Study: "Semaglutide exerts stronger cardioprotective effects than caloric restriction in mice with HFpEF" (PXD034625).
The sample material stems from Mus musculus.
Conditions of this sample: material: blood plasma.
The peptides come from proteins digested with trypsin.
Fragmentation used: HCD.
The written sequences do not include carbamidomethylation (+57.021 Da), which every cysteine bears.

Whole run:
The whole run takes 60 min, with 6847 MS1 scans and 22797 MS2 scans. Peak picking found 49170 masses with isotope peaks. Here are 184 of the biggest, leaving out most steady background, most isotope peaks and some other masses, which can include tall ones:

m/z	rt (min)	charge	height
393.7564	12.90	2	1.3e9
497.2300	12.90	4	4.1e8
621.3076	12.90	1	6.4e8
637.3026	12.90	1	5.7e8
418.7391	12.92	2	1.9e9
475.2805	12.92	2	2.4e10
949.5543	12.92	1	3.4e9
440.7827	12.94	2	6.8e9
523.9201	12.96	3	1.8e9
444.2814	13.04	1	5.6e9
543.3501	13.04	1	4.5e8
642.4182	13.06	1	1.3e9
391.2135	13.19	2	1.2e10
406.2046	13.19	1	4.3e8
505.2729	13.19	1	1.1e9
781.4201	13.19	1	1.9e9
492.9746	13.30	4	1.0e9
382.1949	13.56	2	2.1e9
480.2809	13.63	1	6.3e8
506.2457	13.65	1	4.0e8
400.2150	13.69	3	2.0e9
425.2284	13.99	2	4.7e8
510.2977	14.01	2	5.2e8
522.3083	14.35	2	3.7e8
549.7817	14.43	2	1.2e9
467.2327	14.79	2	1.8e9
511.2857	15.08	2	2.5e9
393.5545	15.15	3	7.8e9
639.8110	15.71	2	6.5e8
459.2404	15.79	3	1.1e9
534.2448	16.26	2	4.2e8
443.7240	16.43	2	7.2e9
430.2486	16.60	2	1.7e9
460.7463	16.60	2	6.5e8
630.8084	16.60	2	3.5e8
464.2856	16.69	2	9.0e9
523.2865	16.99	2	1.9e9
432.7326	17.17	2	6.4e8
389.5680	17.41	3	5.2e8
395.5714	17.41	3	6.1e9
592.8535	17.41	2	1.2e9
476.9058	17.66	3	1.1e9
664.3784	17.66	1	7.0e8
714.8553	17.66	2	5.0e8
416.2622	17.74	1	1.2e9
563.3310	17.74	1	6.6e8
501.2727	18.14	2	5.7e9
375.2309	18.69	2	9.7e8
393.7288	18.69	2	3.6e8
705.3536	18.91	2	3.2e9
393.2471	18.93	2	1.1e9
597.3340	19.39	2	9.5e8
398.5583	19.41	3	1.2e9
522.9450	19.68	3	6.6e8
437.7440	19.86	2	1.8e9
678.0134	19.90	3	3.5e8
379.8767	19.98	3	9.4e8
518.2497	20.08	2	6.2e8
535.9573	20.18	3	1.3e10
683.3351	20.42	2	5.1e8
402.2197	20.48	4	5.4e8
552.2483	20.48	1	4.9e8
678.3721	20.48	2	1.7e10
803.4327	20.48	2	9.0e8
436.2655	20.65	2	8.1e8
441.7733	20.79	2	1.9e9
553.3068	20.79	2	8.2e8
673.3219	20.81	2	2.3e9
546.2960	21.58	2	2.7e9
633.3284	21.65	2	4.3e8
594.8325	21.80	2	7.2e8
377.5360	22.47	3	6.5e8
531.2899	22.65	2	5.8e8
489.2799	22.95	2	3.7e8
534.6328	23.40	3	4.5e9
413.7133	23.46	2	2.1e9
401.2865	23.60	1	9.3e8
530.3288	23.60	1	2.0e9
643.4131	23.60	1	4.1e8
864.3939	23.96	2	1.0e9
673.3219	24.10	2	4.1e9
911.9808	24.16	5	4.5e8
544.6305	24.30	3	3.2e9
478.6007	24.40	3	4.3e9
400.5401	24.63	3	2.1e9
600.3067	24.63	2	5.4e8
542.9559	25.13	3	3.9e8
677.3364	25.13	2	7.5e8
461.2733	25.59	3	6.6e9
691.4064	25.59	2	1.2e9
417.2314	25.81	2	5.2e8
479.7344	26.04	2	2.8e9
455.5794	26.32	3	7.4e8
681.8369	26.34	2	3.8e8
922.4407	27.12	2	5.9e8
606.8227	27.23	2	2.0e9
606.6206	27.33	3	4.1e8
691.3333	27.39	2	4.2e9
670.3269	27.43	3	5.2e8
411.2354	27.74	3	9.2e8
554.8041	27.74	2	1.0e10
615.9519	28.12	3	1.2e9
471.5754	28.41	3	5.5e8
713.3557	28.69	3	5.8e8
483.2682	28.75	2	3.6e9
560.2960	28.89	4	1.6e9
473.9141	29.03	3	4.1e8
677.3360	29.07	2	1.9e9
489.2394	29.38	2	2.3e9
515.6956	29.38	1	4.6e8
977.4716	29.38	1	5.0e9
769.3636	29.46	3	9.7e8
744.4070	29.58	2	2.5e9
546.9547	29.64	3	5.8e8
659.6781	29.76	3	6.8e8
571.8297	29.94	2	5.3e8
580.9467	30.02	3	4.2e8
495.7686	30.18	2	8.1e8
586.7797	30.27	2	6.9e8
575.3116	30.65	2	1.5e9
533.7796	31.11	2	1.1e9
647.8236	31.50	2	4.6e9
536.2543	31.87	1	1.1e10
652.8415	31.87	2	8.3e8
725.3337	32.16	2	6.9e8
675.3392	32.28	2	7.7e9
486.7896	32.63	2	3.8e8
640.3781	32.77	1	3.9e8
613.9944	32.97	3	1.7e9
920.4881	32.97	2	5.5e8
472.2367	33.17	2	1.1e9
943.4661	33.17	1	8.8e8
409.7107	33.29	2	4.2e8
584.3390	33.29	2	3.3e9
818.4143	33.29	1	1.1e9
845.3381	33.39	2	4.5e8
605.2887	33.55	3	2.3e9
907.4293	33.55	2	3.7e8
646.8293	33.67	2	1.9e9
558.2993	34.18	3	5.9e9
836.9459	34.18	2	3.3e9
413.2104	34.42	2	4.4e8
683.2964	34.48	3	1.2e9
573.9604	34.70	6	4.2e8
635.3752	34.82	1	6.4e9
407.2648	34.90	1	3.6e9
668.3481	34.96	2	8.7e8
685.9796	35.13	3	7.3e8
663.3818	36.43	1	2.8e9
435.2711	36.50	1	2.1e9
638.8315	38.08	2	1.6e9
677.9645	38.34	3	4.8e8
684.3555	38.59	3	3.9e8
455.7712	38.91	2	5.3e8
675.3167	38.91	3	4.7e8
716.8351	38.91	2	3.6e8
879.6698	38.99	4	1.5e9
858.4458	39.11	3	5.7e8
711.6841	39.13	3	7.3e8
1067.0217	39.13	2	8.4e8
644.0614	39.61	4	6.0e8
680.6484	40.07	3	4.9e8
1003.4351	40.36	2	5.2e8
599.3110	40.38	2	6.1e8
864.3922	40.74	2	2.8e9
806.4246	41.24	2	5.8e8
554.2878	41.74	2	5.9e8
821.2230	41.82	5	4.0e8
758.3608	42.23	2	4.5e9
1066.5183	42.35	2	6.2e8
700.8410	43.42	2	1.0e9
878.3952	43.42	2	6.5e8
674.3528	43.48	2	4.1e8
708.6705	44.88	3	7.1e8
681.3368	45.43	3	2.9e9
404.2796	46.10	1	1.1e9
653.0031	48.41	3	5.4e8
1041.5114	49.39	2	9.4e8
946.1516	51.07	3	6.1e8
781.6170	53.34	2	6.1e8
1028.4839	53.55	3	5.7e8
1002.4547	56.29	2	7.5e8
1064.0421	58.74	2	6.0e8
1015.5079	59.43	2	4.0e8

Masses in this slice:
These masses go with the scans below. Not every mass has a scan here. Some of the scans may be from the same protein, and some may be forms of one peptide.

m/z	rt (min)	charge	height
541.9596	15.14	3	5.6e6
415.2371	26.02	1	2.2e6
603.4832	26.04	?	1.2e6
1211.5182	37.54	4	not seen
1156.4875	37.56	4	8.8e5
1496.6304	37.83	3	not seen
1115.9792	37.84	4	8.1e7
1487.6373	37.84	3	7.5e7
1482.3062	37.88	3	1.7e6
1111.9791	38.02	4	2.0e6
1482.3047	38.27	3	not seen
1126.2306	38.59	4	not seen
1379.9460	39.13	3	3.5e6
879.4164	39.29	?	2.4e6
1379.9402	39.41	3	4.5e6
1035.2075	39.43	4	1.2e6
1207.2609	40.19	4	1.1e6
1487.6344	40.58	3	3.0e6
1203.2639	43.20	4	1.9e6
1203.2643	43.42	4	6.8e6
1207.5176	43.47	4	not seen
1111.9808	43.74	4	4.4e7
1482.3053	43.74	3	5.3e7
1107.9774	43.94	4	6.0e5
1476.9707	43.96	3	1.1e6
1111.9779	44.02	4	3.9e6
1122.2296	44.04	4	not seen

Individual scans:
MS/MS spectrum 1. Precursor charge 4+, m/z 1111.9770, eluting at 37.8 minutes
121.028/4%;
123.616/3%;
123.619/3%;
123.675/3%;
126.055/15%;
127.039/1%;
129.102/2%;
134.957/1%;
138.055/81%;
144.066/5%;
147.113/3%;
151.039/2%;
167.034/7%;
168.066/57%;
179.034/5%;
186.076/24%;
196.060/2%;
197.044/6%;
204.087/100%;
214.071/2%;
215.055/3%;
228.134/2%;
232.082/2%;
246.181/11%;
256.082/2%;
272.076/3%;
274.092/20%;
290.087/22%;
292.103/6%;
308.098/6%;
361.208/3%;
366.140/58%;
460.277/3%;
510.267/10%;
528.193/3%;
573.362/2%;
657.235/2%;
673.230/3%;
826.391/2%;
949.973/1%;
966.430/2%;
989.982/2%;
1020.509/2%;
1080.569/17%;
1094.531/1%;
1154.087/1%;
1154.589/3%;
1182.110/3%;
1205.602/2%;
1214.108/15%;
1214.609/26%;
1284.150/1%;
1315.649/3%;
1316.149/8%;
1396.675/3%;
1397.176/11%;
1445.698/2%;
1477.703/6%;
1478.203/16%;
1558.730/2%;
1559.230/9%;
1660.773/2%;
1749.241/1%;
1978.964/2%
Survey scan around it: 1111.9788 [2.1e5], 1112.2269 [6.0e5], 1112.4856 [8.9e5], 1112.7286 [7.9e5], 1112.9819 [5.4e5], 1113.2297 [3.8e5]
Sequence: IN(HexNAc4Hex5NeuAc1NeuGc1)VSYTGERPSSNM(ox)VIVDVK (confidence 0.90)
Matched peaks: y1-18 at 129.102; HexNAc fragment oxonium at 138.055; HexNAc fragment oxonium at 144.066; y1 at 147.113; HexNAc-2H2O oxonium at 168.066; HexNAc-H2O oxonium at 186.076; HexNAc oxonium at 204.087; b2 at 228.134; y2 at 246.181; NeuAc-H2O oxonium at 274.092; NeuGc-H2O oxonium at 290.087; NeuAc oxonium at 292.103; NeuGc oxonium at 308.098; y3 at 361.208; HexHexNAc oxonium at 366.140; y4 at 460.277; Hex2HexNAc oxonium at 528.193; y5 at 573.362; HexHexNAcNeuAc oxonium at 657.235; b15(2+) at 826.391; b18(2+) at 989.982; b9 at 1020.509; Y1(2+) at 1214.108; Y1(2+) M+1 at 1214.609; Y2(2+) at 1315.649; Y2(2+) M+1 at 1316.149; Y3(2+) at 1396.675; Y4(2+) at 1477.703; Y4(2+) M+1 at 1478.203; Y5(2+) at 1558.730; b18 at 1978.964

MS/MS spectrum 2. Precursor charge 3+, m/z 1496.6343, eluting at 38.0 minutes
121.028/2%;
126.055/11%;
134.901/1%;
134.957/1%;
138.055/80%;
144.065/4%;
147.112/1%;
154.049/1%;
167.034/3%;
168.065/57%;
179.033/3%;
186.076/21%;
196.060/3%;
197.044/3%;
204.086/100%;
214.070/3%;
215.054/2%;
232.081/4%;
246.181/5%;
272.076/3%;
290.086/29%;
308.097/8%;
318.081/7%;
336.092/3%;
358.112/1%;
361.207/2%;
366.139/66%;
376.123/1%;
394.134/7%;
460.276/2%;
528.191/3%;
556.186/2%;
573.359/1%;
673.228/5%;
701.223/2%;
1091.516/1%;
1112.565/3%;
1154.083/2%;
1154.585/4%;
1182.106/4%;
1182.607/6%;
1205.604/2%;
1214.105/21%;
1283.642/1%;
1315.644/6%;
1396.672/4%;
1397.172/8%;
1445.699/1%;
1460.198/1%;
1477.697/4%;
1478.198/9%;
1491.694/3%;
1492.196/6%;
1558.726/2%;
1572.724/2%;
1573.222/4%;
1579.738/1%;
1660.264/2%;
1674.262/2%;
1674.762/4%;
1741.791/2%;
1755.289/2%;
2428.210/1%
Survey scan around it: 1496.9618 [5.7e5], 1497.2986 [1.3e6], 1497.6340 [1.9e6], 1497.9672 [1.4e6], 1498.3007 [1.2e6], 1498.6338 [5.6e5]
Sequence: INVSYTGERPSSNM(ox)VIVDVK with an N-glycan of about 2262 Da, composition not settled, taking the precursor as the M+2 isotope peak (confidence 0.90)
Matched peaks: HexNAc fragment oxonium at 138.055; HexNAc fragment oxonium at 144.065; y1 at 147.112; HexNAc-2H2O oxonium at 168.065; HexNAc-H2O oxonium at 186.076; HexNAc oxonium at 204.086; y2 at 246.181; NeuGc-H2O oxonium at 290.086; NeuGc oxonium at 308.097; y3 at 361.207; HexHexNAc oxonium at 366.139; y4 at 460.276; Hex2HexNAc oxonium at 528.191; y5 at 573.359; Y0(2+) at 1112.565; Y1(2+) at 1214.105; Y2(2+) at 1315.644; Y3(2+) at 1396.672; Y3(2+) M+1 at 1397.172; Y4(2+) at 1477.697; Y4(2+) M+1 at 1478.198; Y5(2+) at 1558.726

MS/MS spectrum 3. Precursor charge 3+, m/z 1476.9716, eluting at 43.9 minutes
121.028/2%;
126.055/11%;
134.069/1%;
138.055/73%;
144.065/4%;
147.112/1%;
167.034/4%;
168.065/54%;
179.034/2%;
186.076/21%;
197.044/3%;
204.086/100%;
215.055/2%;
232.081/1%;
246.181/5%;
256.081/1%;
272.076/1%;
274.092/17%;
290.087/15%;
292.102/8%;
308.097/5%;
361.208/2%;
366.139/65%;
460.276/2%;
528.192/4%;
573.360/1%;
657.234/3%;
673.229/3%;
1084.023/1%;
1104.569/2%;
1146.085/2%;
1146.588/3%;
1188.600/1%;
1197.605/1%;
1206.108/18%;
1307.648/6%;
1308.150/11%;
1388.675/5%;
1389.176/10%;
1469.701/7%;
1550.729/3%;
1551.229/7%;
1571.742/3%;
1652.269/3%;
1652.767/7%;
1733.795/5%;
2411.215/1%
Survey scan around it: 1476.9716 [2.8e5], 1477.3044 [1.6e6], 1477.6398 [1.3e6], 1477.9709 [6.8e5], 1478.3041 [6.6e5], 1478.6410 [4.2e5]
Sequence: IN(HexNAc4Hex5NeuAc1NeuGc1)VSYTGERPSSNMVIVDVK (confidence 0.90)
Matched peaks: HexNAc fragment oxonium at 138.055; HexNAc fragment oxonium at 144.065; y1 at 147.112; HexNAc-2H2O oxonium at 168.065; HexNAc-H2O oxonium at 186.076; HexNAc oxonium at 204.086; y2 at 246.181; NeuAc-H2O oxonium at 274.092; NeuGc-H2O oxonium at 290.087; NeuAc oxonium at 292.102; NeuGc oxonium at 308.097; y3 at 361.208; HexHexNAc oxonium at 366.139; y4 at 460.276; Hex2HexNAc oxonium at 528.192; y5 at 573.360; HexHexNAcNeuAc oxonium at 657.234; Y0(2+) at 1104.569; Y1(2+) at 1206.108; Y2(2+) at 1307.648; Y2(2+) M+1 at 1308.150; Y3(2+) at 1388.675; Y3(2+) M+1 at 1389.176; Y4(2+) at 1469.701; Y5(2+) at 1550.729; Y5(2+) M+1 at 1551.229; Y1 at 2411.215

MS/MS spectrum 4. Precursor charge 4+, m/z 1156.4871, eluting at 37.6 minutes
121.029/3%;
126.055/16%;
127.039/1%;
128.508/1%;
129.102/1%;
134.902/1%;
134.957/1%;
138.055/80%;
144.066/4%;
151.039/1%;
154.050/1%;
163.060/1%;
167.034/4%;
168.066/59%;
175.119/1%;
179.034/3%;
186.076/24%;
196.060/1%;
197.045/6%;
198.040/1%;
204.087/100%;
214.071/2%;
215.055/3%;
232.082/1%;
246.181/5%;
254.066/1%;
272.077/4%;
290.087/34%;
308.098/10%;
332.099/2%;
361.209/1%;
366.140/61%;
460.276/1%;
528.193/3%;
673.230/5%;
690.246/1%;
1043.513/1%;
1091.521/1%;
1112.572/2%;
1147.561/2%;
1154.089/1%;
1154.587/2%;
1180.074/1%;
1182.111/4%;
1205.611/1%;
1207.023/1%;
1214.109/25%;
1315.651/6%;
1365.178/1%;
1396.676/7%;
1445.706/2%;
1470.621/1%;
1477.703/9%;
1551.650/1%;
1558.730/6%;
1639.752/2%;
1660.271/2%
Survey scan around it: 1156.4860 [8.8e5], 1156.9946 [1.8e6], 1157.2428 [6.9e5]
Sequence: not identified

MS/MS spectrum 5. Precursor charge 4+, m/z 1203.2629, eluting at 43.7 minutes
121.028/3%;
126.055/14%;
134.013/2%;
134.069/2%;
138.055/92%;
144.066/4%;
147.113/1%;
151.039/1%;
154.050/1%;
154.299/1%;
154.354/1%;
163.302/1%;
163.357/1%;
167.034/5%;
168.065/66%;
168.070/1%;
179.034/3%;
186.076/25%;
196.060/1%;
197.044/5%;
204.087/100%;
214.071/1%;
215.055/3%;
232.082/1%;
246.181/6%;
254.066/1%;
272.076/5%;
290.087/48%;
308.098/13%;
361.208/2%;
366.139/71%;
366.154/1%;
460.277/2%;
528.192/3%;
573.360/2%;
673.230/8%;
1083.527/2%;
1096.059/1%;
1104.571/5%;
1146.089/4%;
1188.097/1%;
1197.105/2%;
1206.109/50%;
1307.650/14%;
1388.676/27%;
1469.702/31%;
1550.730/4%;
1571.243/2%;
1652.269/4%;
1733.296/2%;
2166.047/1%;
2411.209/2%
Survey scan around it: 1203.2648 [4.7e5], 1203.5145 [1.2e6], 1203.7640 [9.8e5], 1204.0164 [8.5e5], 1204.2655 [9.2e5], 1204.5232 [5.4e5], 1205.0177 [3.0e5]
Sequence: IN(HexNAc5Hex6NeuGc2)VSYTGERPSSNMVIVDVK (confidence 0.90)
Matched peaks: HexNAc fragment oxonium at 138.055; HexNAc fragment oxonium at 144.066; y1 at 147.113; HexNAc-2H2O oxonium at 168.065; HexNAc-H2O oxonium at 186.076; HexNAc oxonium at 204.087; y2 at 246.181; NeuGc-H2O oxonium at 290.087; NeuGc oxonium at 308.098; y3 at 361.208; HexHexNAc oxonium at 366.139; y4 at 460.277; Hex2HexNAc oxonium at 528.192; y5 at 573.360; Y0(2+) at 1104.571; Y1(2+) at 1206.109; Y2(2+) at 1307.650; Y3(2+) at 1388.676; Y4(2+) at 1469.702; Y5(2+) at 1550.730; Y1 at 2411.209

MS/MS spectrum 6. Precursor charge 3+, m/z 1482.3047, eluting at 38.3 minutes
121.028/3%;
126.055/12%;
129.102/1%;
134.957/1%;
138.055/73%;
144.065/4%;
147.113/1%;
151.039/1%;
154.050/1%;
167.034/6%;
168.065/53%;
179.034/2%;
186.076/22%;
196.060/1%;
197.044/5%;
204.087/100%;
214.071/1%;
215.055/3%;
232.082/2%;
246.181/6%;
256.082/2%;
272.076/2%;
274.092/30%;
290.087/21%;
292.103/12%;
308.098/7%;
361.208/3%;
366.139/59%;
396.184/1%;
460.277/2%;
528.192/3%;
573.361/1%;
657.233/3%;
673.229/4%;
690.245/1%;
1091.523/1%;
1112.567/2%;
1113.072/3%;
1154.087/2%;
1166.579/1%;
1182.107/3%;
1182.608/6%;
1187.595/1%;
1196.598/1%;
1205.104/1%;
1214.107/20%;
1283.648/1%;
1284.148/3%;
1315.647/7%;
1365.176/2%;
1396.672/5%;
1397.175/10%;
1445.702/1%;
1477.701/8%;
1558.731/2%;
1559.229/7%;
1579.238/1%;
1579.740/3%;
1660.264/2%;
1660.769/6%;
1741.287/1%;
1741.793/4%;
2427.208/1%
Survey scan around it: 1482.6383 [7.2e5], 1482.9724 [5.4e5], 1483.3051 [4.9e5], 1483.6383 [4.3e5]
Sequence: IN(HexNAc4Hex5NeuAc1NeuGc1)VSYTGERPSSNM(ox)VIVDVK (confidence 0.90)
Matched peaks: y1-18 at 129.102; HexNAc fragment oxonium at 138.055; HexNAc fragment oxonium at 144.065; y1 at 147.113; HexNAc-2H2O oxonium at 168.065; HexNAc-H2O oxonium at 186.076; HexNAc oxonium at 204.087; y2 at 246.181; NeuAc-H2O oxonium at 274.092; NeuGc-H2O oxonium at 290.087; NeuAc oxonium at 292.103; NeuGc oxonium at 308.098; y3 at 361.208; HexHexNAc oxonium at 366.139; y4 at 460.277; Hex2HexNAc oxonium at 528.192; y5 at 573.361; HexHexNAcNeuAc oxonium at 657.233; Y0(2+) at 1112.567; Y0(2+) M+1 at 1113.072; y11-17 at 1187.595; Y1(2+) at 1214.107; Y2(2+) at 1315.647; Y3(2+) at 1396.672; Y3(2+) M+1 at 1397.175; Y4(2+) at 1477.701; Y5(2+) at 1558.731; Y5(2+) M+1 at 1559.229; Y1 at 2427.208

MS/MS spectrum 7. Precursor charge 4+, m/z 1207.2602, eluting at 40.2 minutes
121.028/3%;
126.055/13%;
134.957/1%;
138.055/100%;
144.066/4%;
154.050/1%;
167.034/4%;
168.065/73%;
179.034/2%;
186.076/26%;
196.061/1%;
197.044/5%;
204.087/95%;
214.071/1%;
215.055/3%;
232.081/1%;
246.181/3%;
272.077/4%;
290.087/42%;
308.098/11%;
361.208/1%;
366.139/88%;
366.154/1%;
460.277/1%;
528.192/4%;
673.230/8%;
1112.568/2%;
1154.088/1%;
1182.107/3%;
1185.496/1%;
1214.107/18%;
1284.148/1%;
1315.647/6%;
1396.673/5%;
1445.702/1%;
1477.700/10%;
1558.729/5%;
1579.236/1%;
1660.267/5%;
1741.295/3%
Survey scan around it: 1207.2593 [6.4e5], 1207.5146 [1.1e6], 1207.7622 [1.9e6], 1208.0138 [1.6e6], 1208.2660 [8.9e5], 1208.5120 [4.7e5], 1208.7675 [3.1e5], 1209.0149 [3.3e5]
Sequence: no confident match

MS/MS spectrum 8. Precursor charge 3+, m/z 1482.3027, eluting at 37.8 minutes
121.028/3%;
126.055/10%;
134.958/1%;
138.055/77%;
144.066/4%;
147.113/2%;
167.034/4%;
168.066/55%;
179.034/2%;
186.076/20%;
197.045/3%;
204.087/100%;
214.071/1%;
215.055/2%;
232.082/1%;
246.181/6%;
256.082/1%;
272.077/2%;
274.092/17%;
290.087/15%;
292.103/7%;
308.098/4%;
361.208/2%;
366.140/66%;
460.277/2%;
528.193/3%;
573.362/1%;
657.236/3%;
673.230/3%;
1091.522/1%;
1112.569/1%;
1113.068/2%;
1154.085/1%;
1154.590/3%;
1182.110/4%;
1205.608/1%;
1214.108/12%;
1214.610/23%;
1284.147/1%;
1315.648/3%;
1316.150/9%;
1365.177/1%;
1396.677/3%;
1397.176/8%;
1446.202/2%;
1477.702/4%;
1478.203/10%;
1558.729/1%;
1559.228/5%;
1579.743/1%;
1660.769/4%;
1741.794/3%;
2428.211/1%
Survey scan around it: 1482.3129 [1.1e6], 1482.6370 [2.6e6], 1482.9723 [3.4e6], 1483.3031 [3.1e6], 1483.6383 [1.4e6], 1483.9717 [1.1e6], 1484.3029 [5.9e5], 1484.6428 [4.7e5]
Sequence: IN(HexNAc4Hex5NeuAc1NeuGc1)VSYTGERPSSNM(ox)VIVDVK (confidence 0.90)
Matched peaks: HexNAc fragment oxonium at 138.055; HexNAc fragment oxonium at 144.066; y1 at 147.113; HexNAc-2H2O oxonium at 168.066; HexNAc-H2O oxonium at 186.076; HexNAc oxonium at 204.087; y2 at 246.181; NeuAc-H2O oxonium at 274.092; NeuGc-H2O oxonium at 290.087; NeuAc oxonium at 292.103; NeuGc oxonium at 308.098; y3 at 361.208; HexHexNAc oxonium at 366.140; y4 at 460.277; Hex2HexNAc oxonium at 528.193; y5 at 573.362; HexHexNAcNeuAc oxonium at 657.236; Y0(2+) at 1112.569; Y0(2+) M+1 at 1113.068; Y1(2+) at 1214.108; Y1(2+) M+1 at 1214.610; Y2(2+) at 1315.648; Y2(2+) M+1 at 1316.150; Y3(2+) at 1396.677; Y3(2+) M+1 at 1397.176; Y4(2+) at 1477.702; Y4(2+) M+1 at 1478.203; Y5(2+) at 1558.729

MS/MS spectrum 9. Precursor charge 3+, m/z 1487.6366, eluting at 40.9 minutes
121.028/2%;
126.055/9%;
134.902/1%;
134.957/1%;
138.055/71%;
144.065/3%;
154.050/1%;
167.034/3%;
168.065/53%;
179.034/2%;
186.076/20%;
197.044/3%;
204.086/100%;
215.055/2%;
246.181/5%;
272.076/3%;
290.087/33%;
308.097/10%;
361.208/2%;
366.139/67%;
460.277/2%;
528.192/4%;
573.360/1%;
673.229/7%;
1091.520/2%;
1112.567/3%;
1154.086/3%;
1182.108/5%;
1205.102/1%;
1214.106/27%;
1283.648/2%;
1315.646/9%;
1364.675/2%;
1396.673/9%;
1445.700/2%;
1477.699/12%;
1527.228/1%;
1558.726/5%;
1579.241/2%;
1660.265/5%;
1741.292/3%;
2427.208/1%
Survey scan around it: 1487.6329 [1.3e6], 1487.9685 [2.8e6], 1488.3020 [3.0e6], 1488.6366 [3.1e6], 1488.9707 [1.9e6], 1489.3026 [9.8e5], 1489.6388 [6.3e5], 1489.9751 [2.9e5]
Sequence: IN(HexNAc4Hex5NeuGc2)VSYTGERPSSNM(ox)VIVDVK (confidence 0.90)
Matched peaks: HexNAc fragment oxonium at 138.055; HexNAc fragment oxonium at 144.065; HexNAc-2H2O oxonium at 168.065; HexNAc-H2O oxonium at 186.076; HexNAc oxonium at 204.086; y2 at 246.181; NeuGc-H2O oxonium at 290.087; NeuGc oxonium at 308.097; y3 at 361.208; HexHexNAc oxonium at 366.139; y4 at 460.277; Hex2HexNAc oxonium at 528.192; y5 at 573.360; Y0(2+) at 1112.567; Y1(2+) at 1214.106; Y2(2+) at 1315.646; Y3(2+) at 1396.673; Y4(2+) at 1477.699; Y5(2+) at 1558.726; Y1 at 2427.208

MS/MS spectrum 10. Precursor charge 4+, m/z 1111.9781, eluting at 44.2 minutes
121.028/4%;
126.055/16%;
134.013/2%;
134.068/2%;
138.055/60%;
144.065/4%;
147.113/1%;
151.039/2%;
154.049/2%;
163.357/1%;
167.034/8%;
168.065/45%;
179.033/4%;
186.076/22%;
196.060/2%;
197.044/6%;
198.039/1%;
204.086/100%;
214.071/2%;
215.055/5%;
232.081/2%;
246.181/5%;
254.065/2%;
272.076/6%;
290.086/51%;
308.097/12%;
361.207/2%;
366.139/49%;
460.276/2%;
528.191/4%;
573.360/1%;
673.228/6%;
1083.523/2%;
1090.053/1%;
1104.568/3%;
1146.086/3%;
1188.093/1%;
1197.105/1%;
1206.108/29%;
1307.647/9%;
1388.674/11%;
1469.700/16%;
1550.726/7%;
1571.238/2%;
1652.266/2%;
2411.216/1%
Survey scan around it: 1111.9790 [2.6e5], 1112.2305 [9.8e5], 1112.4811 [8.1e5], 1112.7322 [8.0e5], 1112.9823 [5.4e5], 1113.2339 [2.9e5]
Sequence: IN(HexNAc4Hex5NeuGc2)VSYTGERPSSNMVIVDVK (confidence 0.90)
Matched peaks: HexNAc fragment oxonium at 138.055; HexNAc fragment oxonium at 144.065; y1 at 147.113; HexNAc-2H2O oxonium at 168.065; HexNAc-H2O oxonium at 186.076; HexNAc oxonium at 204.086; y2 at 246.181; NeuGc-H2O oxonium at 290.086; NeuGc oxonium at 308.097; y3 at 361.207; HexHexNAc oxonium at 366.139; y4 at 460.276; Hex2HexNAc oxonium at 528.191; y5 at 573.360; Y0(2+) at 1104.568; Y1(2+) at 1206.108; Y2(2+) at 1307.647; Y3(2+) at 1388.674; Y4(2+) at 1469.700; Y5(2+) at 1550.726; Y1 at 2411.216

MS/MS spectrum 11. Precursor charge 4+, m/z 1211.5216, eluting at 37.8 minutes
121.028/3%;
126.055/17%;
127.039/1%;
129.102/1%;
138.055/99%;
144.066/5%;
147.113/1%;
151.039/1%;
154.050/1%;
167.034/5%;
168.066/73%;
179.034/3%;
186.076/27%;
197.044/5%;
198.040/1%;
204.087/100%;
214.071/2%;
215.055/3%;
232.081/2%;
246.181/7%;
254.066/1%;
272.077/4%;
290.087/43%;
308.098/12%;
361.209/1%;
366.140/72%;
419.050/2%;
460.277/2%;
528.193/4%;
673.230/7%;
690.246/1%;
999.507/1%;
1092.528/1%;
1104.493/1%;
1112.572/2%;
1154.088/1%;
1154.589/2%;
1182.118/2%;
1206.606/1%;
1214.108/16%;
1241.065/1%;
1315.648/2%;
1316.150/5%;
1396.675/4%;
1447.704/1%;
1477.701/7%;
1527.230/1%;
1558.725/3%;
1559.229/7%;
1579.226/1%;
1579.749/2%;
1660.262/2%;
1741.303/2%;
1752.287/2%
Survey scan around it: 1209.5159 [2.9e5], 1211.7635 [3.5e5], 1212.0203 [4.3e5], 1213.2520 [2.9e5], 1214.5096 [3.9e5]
Sequence: IN(HexNAc5Hex8NeuGc1)VSYTGERPSSNM(ox)VIVDVK (confidence 0.90)
Matched peaks: y1-18 at 129.102; HexNAc fragment oxonium at 138.055; HexNAc fragment oxonium at 144.066; y1 at 147.113; HexNAc-2H2O oxonium at 168.066; HexNAc-H2O oxonium at 186.076; HexNAc oxonium at 204.087; y2 at 246.181; NeuGc-H2O oxonium at 290.087; NeuGc oxonium at 308.098; y3 at 361.209; HexHexNAc oxonium at 366.140; y4 at 460.277; Hex2HexNAc oxonium at 528.193; Y0(2+) at 1112.572; Y1(2+) at 1214.108; Y2(2+) at 1315.648; Y2(2+) M+1 at 1316.150; Y3(2+) at 1396.675; Y4(2+) at 1477.701; Y5(2+) at 1558.725; Y5(2+) M+1 at 1559.229

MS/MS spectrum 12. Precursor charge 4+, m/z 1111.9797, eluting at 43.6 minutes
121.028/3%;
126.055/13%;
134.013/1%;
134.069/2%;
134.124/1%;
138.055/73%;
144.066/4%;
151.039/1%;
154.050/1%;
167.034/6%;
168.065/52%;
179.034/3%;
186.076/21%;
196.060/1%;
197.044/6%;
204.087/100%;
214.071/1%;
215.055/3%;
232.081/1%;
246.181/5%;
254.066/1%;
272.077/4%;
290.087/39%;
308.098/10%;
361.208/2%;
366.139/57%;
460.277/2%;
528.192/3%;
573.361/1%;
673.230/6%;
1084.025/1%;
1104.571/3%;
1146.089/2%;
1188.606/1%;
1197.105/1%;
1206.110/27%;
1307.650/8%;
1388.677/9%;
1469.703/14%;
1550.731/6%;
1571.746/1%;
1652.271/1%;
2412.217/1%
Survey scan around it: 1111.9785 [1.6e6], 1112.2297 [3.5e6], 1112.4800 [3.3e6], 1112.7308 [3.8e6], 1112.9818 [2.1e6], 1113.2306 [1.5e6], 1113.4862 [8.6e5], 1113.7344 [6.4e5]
Sequence: IN(HexNAc4Hex5NeuGc2)VSYTGERPSSNMVIVDVK (confidence 0.90)
Matched peaks: HexNAc fragment oxonium at 138.055; HexNAc fragment oxonium at 144.066; HexNAc-2H2O oxonium at 168.065; HexNAc-H2O oxonium at 186.076; HexNAc oxonium at 204.087; y2 at 246.181; NeuGc-H2O oxonium at 290.087; NeuGc oxonium at 308.098; y3 at 361.208; HexHexNAc oxonium at 366.139; y4 at 460.277; Hex2HexNAc oxonium at 528.192; y5 at 573.361; Y0(2+) at 1104.571; Y1(2+) at 1206.110; Y2(2+) at 1307.650; Y3(2+) at 1388.677; Y4(2+) at 1469.703; Y5(2+) at 1550.731

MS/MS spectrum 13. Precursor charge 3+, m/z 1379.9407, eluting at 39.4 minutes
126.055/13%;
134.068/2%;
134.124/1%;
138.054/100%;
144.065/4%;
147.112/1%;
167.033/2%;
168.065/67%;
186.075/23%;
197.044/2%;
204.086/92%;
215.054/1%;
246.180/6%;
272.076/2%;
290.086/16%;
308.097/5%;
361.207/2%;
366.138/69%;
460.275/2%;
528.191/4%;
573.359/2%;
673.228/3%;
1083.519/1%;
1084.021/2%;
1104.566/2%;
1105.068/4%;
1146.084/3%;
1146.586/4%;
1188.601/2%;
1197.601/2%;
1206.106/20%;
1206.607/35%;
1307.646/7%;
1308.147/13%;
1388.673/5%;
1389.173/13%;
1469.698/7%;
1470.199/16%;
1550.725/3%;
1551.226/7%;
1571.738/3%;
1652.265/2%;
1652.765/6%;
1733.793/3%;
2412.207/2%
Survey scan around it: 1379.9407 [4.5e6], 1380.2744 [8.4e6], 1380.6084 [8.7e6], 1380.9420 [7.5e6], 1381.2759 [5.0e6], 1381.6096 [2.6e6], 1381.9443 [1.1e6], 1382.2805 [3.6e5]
Sequence: IN(HexNAc4Hex5NeuGc1)VSYTGERPSSNMVIVDVK (confidence 0.90)
Matched peaks: HexNAc fragment oxonium at 138.054; HexNAc fragment oxonium at 144.065; y1 at 147.112; HexNAc-2H2O oxonium at 168.065; HexNAc-H2O oxonium at 186.075; HexNAc oxonium at 204.086; y2 at 246.180; NeuGc-H2O oxonium at 290.086; NeuGc oxonium at 308.097; y3 at 361.207; HexHexNAc oxonium at 366.138; y4 at 460.275; Hex2HexNAc oxonium at 528.191; y5 at 573.359; Y0(2+) at 1104.566; Y0(2+) M+1 at 1105.068; Y1(2+) at 1206.106; Y1(2+) M+1 at 1206.607; Y2(2+) at 1307.646; Y2(2+) M+1 at 1308.147; Y3(2+) at 1388.673; Y3(2+) M+1 at 1389.173; Y4(2+) at 1469.698; Y4(2+) M+1 at 1470.199; Y5(2+) at 1550.725; Y5(2+) M+1 at 1551.226

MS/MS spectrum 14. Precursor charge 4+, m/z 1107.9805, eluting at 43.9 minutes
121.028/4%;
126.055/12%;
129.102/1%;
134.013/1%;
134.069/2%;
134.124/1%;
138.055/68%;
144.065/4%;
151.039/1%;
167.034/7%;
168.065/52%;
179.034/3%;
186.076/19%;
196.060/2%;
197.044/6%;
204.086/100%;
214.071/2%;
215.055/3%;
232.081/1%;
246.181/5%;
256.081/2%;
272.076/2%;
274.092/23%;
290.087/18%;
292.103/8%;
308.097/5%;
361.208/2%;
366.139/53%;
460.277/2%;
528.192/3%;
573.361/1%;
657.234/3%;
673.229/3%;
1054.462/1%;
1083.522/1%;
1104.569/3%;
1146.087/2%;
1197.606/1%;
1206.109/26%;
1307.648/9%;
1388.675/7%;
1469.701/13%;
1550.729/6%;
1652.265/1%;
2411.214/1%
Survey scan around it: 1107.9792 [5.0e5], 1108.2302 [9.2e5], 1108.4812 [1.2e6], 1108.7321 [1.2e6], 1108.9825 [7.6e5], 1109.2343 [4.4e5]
Sequence: IN(HexNAc4Hex5NeuAc1NeuGc1)VSYTGERPSSNMVIVDVK (confidence 0.90)
Matched peaks: y1-18 at 129.102; HexNAc fragment oxonium at 138.055; HexNAc fragment oxonium at 144.065; HexNAc-2H2O oxonium at 168.065; HexNAc-H2O oxonium at 186.076; HexNAc oxonium at 204.086; y2 at 246.181; NeuAc-H2O oxonium at 274.092; NeuGc-H2O oxonium at 290.087; NeuAc oxonium at 292.103; NeuGc oxonium at 308.097; y3 at 361.208; HexHexNAc oxonium at 366.139; y4 at 460.277; Hex2HexNAc oxonium at 528.192; y5 at 573.361; HexHexNAcNeuAc oxonium at 657.234; Y0(2+) at 1104.569; Y1(2+) at 1206.109; Y2(2+) at 1307.648; Y3(2+) at 1388.675; Y4(2+) at 1469.701; Y5(2+) at 1550.729; Y1 at 2411.214

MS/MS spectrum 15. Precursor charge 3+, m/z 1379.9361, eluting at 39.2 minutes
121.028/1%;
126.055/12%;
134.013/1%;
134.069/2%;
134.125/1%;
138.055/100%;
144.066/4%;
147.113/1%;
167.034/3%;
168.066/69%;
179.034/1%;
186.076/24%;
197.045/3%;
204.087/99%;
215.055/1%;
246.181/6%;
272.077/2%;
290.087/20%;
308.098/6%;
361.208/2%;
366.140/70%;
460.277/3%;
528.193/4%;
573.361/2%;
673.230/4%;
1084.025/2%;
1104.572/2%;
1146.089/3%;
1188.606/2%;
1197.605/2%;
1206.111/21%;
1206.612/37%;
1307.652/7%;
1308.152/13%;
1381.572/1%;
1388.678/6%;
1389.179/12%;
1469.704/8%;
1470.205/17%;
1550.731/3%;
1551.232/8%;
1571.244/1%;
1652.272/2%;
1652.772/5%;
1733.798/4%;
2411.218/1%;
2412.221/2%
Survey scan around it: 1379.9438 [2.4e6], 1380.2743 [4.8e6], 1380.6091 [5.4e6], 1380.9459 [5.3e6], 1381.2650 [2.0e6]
Sequence: IN(HexNAc4Hex5NeuGc1)VSYTGERPSSNMVIVDVK (confidence 0.90)
Matched peaks: HexNAc fragment oxonium at 138.055; HexNAc fragment oxonium at 144.066; y1 at 147.113; HexNAc-2H2O oxonium at 168.066; HexNAc-H2O oxonium at 186.076; HexNAc oxonium at 204.087; y2 at 246.181; NeuGc-H2O oxonium at 290.087; NeuGc oxonium at 308.098; y3 at 361.208; HexHexNAc oxonium at 366.140; y4 at 460.277; Hex2HexNAc oxonium at 528.193; y5 at 573.361; Y0(2+) at 1104.572; Y1(2+) at 1206.111; Y1(2+) M+1 at 1206.612; Y2(2+) at 1307.652; Y2(2+) M+1 at 1308.152; Y3(2+) at 1388.678; Y3(2+) M+1 at 1389.179; Y4(2+) at 1469.704; Y4(2+) M+1 at 1470.205; Y5(2+) at 1550.731; Y5(2+) M+1 at 1551.232; Y1 at 2411.218; Y1 M+1 at 2412.221

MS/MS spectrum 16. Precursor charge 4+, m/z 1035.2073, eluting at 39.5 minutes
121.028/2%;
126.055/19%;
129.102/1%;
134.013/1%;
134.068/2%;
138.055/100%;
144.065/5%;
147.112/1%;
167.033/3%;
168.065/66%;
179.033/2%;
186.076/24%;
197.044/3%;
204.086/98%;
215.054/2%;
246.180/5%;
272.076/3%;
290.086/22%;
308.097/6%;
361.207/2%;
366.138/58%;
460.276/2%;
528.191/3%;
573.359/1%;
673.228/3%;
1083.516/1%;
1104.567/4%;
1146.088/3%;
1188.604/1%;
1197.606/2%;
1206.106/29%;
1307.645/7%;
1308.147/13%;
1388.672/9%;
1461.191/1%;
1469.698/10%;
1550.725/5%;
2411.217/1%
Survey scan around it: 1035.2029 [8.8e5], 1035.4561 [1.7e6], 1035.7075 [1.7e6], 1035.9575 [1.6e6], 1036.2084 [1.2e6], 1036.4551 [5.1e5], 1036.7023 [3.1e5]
Sequence: IN(HexNAc4Hex5NeuGc1)VSYTGERPSSNMVIVDVK (confidence 0.90)
Matched peaks: y1-18 at 129.102; HexNAc fragment oxonium at 138.055; HexNAc fragment oxonium at 144.065; y1 at 147.112; HexNAc-2H2O oxonium at 168.065; HexNAc-H2O oxonium at 186.076; HexNAc oxonium at 204.086; y2 at 246.180; NeuGc-H2O oxonium at 290.086; NeuGc oxonium at 308.097; y3 at 361.207; HexHexNAc oxonium at 366.138; y4 at 460.276; Hex2HexNAc oxonium at 528.191; y5 at 573.359; Y0(2+) at 1104.567; Y1(2+) at 1206.106; Y2(2+) at 1307.645; Y2(2+) M+1 at 1308.147; Y3(2+) at 1388.672; Y4(2+) at 1469.698; Y5(2+) at 1550.725; Y1 at 2411.217

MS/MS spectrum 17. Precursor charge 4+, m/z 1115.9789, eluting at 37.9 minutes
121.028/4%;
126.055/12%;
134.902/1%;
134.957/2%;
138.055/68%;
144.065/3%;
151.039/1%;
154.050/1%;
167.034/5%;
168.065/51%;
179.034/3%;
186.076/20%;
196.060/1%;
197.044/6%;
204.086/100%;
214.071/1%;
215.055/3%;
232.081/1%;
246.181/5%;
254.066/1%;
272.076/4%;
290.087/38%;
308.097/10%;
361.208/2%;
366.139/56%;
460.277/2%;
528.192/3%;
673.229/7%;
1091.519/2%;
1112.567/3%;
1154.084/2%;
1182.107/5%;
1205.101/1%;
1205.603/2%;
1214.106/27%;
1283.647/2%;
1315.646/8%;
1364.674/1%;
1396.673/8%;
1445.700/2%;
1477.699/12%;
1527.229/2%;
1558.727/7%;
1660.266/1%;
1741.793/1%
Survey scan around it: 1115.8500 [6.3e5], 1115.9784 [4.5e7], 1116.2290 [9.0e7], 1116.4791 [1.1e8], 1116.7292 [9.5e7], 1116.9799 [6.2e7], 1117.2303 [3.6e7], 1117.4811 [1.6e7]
Sequence: unidentified

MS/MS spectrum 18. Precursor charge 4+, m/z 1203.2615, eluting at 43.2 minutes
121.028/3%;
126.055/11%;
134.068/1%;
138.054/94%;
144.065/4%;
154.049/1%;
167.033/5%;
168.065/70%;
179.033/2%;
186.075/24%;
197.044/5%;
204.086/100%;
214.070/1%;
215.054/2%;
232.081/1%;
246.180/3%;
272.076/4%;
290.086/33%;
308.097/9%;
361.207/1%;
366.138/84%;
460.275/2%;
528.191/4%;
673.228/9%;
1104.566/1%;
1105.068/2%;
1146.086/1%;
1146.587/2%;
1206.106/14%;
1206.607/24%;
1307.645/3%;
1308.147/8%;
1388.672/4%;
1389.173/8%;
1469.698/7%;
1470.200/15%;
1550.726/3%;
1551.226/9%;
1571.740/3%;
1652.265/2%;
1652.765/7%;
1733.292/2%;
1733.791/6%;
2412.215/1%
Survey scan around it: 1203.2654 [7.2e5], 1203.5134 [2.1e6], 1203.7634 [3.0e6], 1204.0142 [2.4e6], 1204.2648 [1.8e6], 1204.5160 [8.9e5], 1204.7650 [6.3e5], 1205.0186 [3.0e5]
Sequence: no confident match

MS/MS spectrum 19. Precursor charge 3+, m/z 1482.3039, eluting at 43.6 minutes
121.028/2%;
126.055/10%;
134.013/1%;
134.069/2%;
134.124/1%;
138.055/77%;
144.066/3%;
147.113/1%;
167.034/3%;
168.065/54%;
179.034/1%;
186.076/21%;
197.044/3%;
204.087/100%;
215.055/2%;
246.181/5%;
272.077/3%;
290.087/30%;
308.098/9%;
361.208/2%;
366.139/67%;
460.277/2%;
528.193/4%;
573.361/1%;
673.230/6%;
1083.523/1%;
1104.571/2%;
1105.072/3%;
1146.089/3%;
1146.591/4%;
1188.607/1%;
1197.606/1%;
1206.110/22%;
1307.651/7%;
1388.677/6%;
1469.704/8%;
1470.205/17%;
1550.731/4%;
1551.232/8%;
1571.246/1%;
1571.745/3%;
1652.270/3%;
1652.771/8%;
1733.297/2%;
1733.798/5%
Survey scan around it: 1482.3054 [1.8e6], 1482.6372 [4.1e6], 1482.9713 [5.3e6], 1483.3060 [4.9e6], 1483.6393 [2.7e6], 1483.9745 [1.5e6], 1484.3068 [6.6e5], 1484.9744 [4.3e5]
Sequence: IN(HexNAc4Hex5NeuGc2)VSYTGERPSSNMVIVDVK (confidence 0.90)
Matched peaks: HexNAc fragment oxonium at 138.055; HexNAc fragment oxonium at 144.066; y1 at 147.113; HexNAc-2H2O oxonium at 168.065; HexNAc-H2O oxonium at 186.076; HexNAc oxonium at 204.087; y2 at 246.181; NeuGc-H2O oxonium at 290.087; NeuGc oxonium at 308.098; y3 at 361.208; HexHexNAc oxonium at 366.139; y4 at 460.277; Hex2HexNAc oxonium at 528.193; y5 at 573.361; Y0(2+) at 1104.571; Y0(2+) M+1 at 1105.072; Y1(2+) at 1206.110; Y2(2+) at 1307.651; Y3(2+) at 1388.677; Y4(2+) at 1469.704; Y4(2+) M+1 at 1470.205; Y5(2+) at 1550.731; Y5(2+) M+1 at 1551.232

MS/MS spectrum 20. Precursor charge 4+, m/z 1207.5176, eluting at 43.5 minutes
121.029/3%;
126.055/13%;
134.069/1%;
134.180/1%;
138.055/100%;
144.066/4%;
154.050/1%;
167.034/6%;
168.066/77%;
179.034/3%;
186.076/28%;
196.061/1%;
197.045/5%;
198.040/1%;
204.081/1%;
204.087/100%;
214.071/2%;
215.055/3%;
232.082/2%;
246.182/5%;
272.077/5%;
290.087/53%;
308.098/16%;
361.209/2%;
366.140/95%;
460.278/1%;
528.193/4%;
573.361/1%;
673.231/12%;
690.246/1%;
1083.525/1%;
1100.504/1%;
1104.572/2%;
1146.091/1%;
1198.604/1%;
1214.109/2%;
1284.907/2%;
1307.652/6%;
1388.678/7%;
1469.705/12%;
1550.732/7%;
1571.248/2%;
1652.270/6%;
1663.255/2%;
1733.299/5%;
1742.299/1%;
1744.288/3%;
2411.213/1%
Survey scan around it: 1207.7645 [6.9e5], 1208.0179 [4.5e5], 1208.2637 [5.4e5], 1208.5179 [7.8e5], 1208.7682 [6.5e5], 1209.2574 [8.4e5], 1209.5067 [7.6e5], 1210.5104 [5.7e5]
Sequence: IN(HexNAc5Hex8NeuGc1)VSYTGERPSSNMVIVDVK (confidence 0.90)
Matched peaks: HexNAc fragment oxonium at 138.055; HexNAc fragment oxonium at 144.066; HexNAc-2H2O oxonium at 168.066; HexNAc-H2O oxonium at 186.076; HexNAc oxonium at 204.087; y2 at 246.182; NeuGc-H2O oxonium at 290.087; NeuGc oxonium at 308.098; y3 at 361.209; HexHexNAc oxonium at 366.140; y4 at 460.278; Hex2HexNAc oxonium at 528.193; y5 at 573.361; Y0(2+) at 1104.572; Y2(2+) at 1307.652; Y3(2+) at 1388.678; Y4(2+) at 1469.705; Y5(2+) at 1550.732; Y1 at 2411.213

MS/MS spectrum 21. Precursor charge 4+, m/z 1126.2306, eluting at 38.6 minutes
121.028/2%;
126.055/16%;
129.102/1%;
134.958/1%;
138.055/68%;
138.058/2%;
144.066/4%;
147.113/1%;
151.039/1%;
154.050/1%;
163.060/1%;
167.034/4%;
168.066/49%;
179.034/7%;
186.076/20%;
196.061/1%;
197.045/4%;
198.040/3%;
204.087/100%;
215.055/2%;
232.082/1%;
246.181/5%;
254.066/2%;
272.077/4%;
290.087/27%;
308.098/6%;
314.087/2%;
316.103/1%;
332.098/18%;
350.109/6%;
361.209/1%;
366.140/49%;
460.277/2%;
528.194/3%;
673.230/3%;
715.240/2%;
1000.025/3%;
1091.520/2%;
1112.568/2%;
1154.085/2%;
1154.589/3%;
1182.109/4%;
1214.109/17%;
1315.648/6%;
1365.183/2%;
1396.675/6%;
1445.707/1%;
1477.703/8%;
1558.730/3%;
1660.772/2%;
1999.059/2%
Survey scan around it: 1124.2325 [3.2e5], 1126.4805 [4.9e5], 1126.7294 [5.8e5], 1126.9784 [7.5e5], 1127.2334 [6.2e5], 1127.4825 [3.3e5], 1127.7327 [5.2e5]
Sequence: IN(HexNAc5Hex4NeuGc2)VSYTGERPSSNM(ox)VIVDVK (confidence 0.90)
Matched peaks: y1-18 at 129.102; HexNAc fragment oxonium at 138.055; HexNAc fragment oxonium at 144.066; y1 at 147.113; HexNAc-2H2O oxonium at 168.066; HexNAc-H2O oxonium at 186.076; HexNAc oxonium at 204.087; y2 at 246.181; NeuGc-H2O oxonium at 290.087; NeuGc oxonium at 308.098; y3 at 361.209; HexHexNAc oxonium at 366.140; y4 at 460.277; Hex2HexNAc oxonium at 528.194; Y0(2+) at 1112.568; Y1(2+) at 1214.109; Y2(2+) at 1315.648; Y3(2+) at 1396.675; Y4(2+) at 1477.703; Y5(2+) at 1558.730

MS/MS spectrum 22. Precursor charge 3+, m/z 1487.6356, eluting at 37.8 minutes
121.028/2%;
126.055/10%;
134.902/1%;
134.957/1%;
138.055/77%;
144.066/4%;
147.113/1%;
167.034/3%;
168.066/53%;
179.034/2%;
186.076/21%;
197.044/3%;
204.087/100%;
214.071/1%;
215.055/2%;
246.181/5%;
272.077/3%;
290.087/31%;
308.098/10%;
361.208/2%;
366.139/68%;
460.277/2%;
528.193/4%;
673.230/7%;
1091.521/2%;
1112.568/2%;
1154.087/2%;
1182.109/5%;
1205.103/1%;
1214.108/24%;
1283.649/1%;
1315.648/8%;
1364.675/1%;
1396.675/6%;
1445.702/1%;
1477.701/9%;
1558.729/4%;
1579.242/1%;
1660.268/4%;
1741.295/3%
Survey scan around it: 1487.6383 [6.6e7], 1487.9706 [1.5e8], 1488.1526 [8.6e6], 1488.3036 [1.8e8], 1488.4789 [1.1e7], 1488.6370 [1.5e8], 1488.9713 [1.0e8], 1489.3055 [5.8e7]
Sequence: IN(HexNAc4Hex5NeuGc2)VSYTGERPSSNM(ox)VIVDVK (confidence 0.90)
Matched peaks: HexNAc fragment oxonium at 138.055; HexNAc fragment oxonium at 144.066; y1 at 147.113; HexNAc-2H2O oxonium at 168.066; HexNAc-H2O oxonium at 186.076; HexNAc oxonium at 204.087; y2 at 246.181; NeuGc-H2O oxonium at 290.087; NeuGc oxonium at 308.098; y3 at 361.208; HexHexNAc oxonium at 366.139; y4 at 460.277; Hex2HexNAc oxonium at 528.193; Y0(2+) at 1112.568; Y1(2+) at 1214.108; Y2(2+) at 1315.648; Y3(2+) at 1396.675; Y4(2+) at 1477.701; Y5(2+) at 1558.729

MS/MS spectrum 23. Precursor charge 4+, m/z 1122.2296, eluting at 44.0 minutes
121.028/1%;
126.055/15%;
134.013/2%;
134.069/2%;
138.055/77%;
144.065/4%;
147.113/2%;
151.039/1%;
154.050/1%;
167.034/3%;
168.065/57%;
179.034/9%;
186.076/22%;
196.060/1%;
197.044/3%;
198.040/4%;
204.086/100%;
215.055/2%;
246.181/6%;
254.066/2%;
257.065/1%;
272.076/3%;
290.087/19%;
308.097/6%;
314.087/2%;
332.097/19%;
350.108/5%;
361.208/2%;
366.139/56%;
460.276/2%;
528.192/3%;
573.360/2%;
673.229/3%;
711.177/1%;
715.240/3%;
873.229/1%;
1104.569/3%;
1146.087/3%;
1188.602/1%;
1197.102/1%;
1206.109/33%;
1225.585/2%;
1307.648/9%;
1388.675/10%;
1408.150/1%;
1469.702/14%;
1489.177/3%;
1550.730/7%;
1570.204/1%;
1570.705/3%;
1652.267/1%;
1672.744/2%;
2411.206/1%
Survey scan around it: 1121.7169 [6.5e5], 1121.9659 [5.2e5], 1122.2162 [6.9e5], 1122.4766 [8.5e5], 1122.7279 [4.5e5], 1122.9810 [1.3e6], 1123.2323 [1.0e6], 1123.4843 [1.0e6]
Sequence: IN(HexNAc5Hex4NeuGc2)VSYTGERPSSNMVIVDVK (confidence 0.90)
Matched peaks: HexNAc fragment oxonium at 138.055; HexNAc fragment oxonium at 144.065; y1 at 147.113; HexNAc-2H2O oxonium at 168.065; HexNAc-H2O oxonium at 186.076; HexNAc oxonium at 204.086; y2 at 246.181; NeuGc-H2O oxonium at 290.087; NeuGc oxonium at 308.097; y3 at 361.208; HexHexNAc oxonium at 366.139; y4 at 460.276; Hex2HexNAc oxonium at 528.192; y5 at 573.360; Y0(2+) at 1104.569; Y1(2+) at 1206.109; Y2(2+) at 1307.648; Y3(2+) at 1388.675; Y4(2+) at 1469.702; Y5(2+) at 1550.730; Y1 at 2411.206

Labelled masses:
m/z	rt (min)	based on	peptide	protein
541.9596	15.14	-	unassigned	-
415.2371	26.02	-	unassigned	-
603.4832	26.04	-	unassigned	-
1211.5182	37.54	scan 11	IN(HexNAc5Hex8NeuGc1)VSYTGERPSSNM(ox)VIVDVK	Pzp
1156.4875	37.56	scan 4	unassigned	-
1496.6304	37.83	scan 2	INVSYTGERPSSNM(ox)VIVDVK plus an N-glycan near 2262 Da; its composition is open, taking the precursor as the M+2 isotope peak	Pzp
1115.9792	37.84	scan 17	unassigned	-
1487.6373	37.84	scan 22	IN(HexNAc4Hex5NeuGc2)VSYTGERPSSNM(ox)VIVDVK	Pzp
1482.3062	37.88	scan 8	IN(HexNAc4Hex5NeuAc1NeuGc1)VSYTGERPSSNM(ox)VIVDVK	Pzp
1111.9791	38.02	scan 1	IN(HexNAc4Hex5NeuAc1NeuGc1)VSYTGERPSSNM(ox)VIVDVK	Pzp
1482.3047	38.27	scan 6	IN(HexNAc4Hex5NeuAc1NeuGc1)VSYTGERPSSNM(ox)VIVDVK	Pzp
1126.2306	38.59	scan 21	IN(HexNAc5Hex4NeuGc2)VSYTGERPSSNM(ox)VIVDVK	Pzp
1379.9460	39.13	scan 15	IN(HexNAc4Hex5NeuGc1)VSYTGERPSSNMVIVDVK	Pzp
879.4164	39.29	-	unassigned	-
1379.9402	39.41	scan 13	IN(HexNAc4Hex5NeuGc1)VSYTGERPSSNMVIVDVK	Pzp
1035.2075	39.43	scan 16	IN(HexNAc4Hex5NeuGc1)VSYTGERPSSNMVIVDVK	Pzp
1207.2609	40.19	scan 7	unassigned	-
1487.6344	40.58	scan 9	IN(HexNAc4Hex5NeuGc2)VSYTGERPSSNM(ox)VIVDVK	Pzp
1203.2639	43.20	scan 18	unassigned	-
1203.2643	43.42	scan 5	IN(HexNAc5Hex6NeuGc2)VSYTGERPSSNMVIVDVK	Pzp
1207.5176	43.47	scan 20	IN(HexNAc5Hex8NeuGc1)VSYTGERPSSNMVIVDVK	Pzp
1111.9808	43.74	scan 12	IN(HexNAc4Hex5NeuGc2)VSYTGERPSSNMVIVDVK	Pzp
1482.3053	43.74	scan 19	IN(HexNAc4Hex5NeuGc2)VSYTGERPSSNMVIVDVK	Pzp
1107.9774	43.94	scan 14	IN(HexNAc4Hex5NeuAc1NeuGc1)VSYTGERPSSNMVIVDVK	Pzp
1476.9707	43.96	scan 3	IN(HexNAc4Hex5NeuAc1NeuGc1)VSYTGERPSSNMVIVDVK	Pzp
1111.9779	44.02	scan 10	IN(HexNAc4Hex5NeuGc2)VSYTGERPSSNMVIVDVK	Pzp
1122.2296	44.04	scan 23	IN(HexNAc5Hex4NeuGc2)VSYTGERPSSNMVIVDVK	Pzp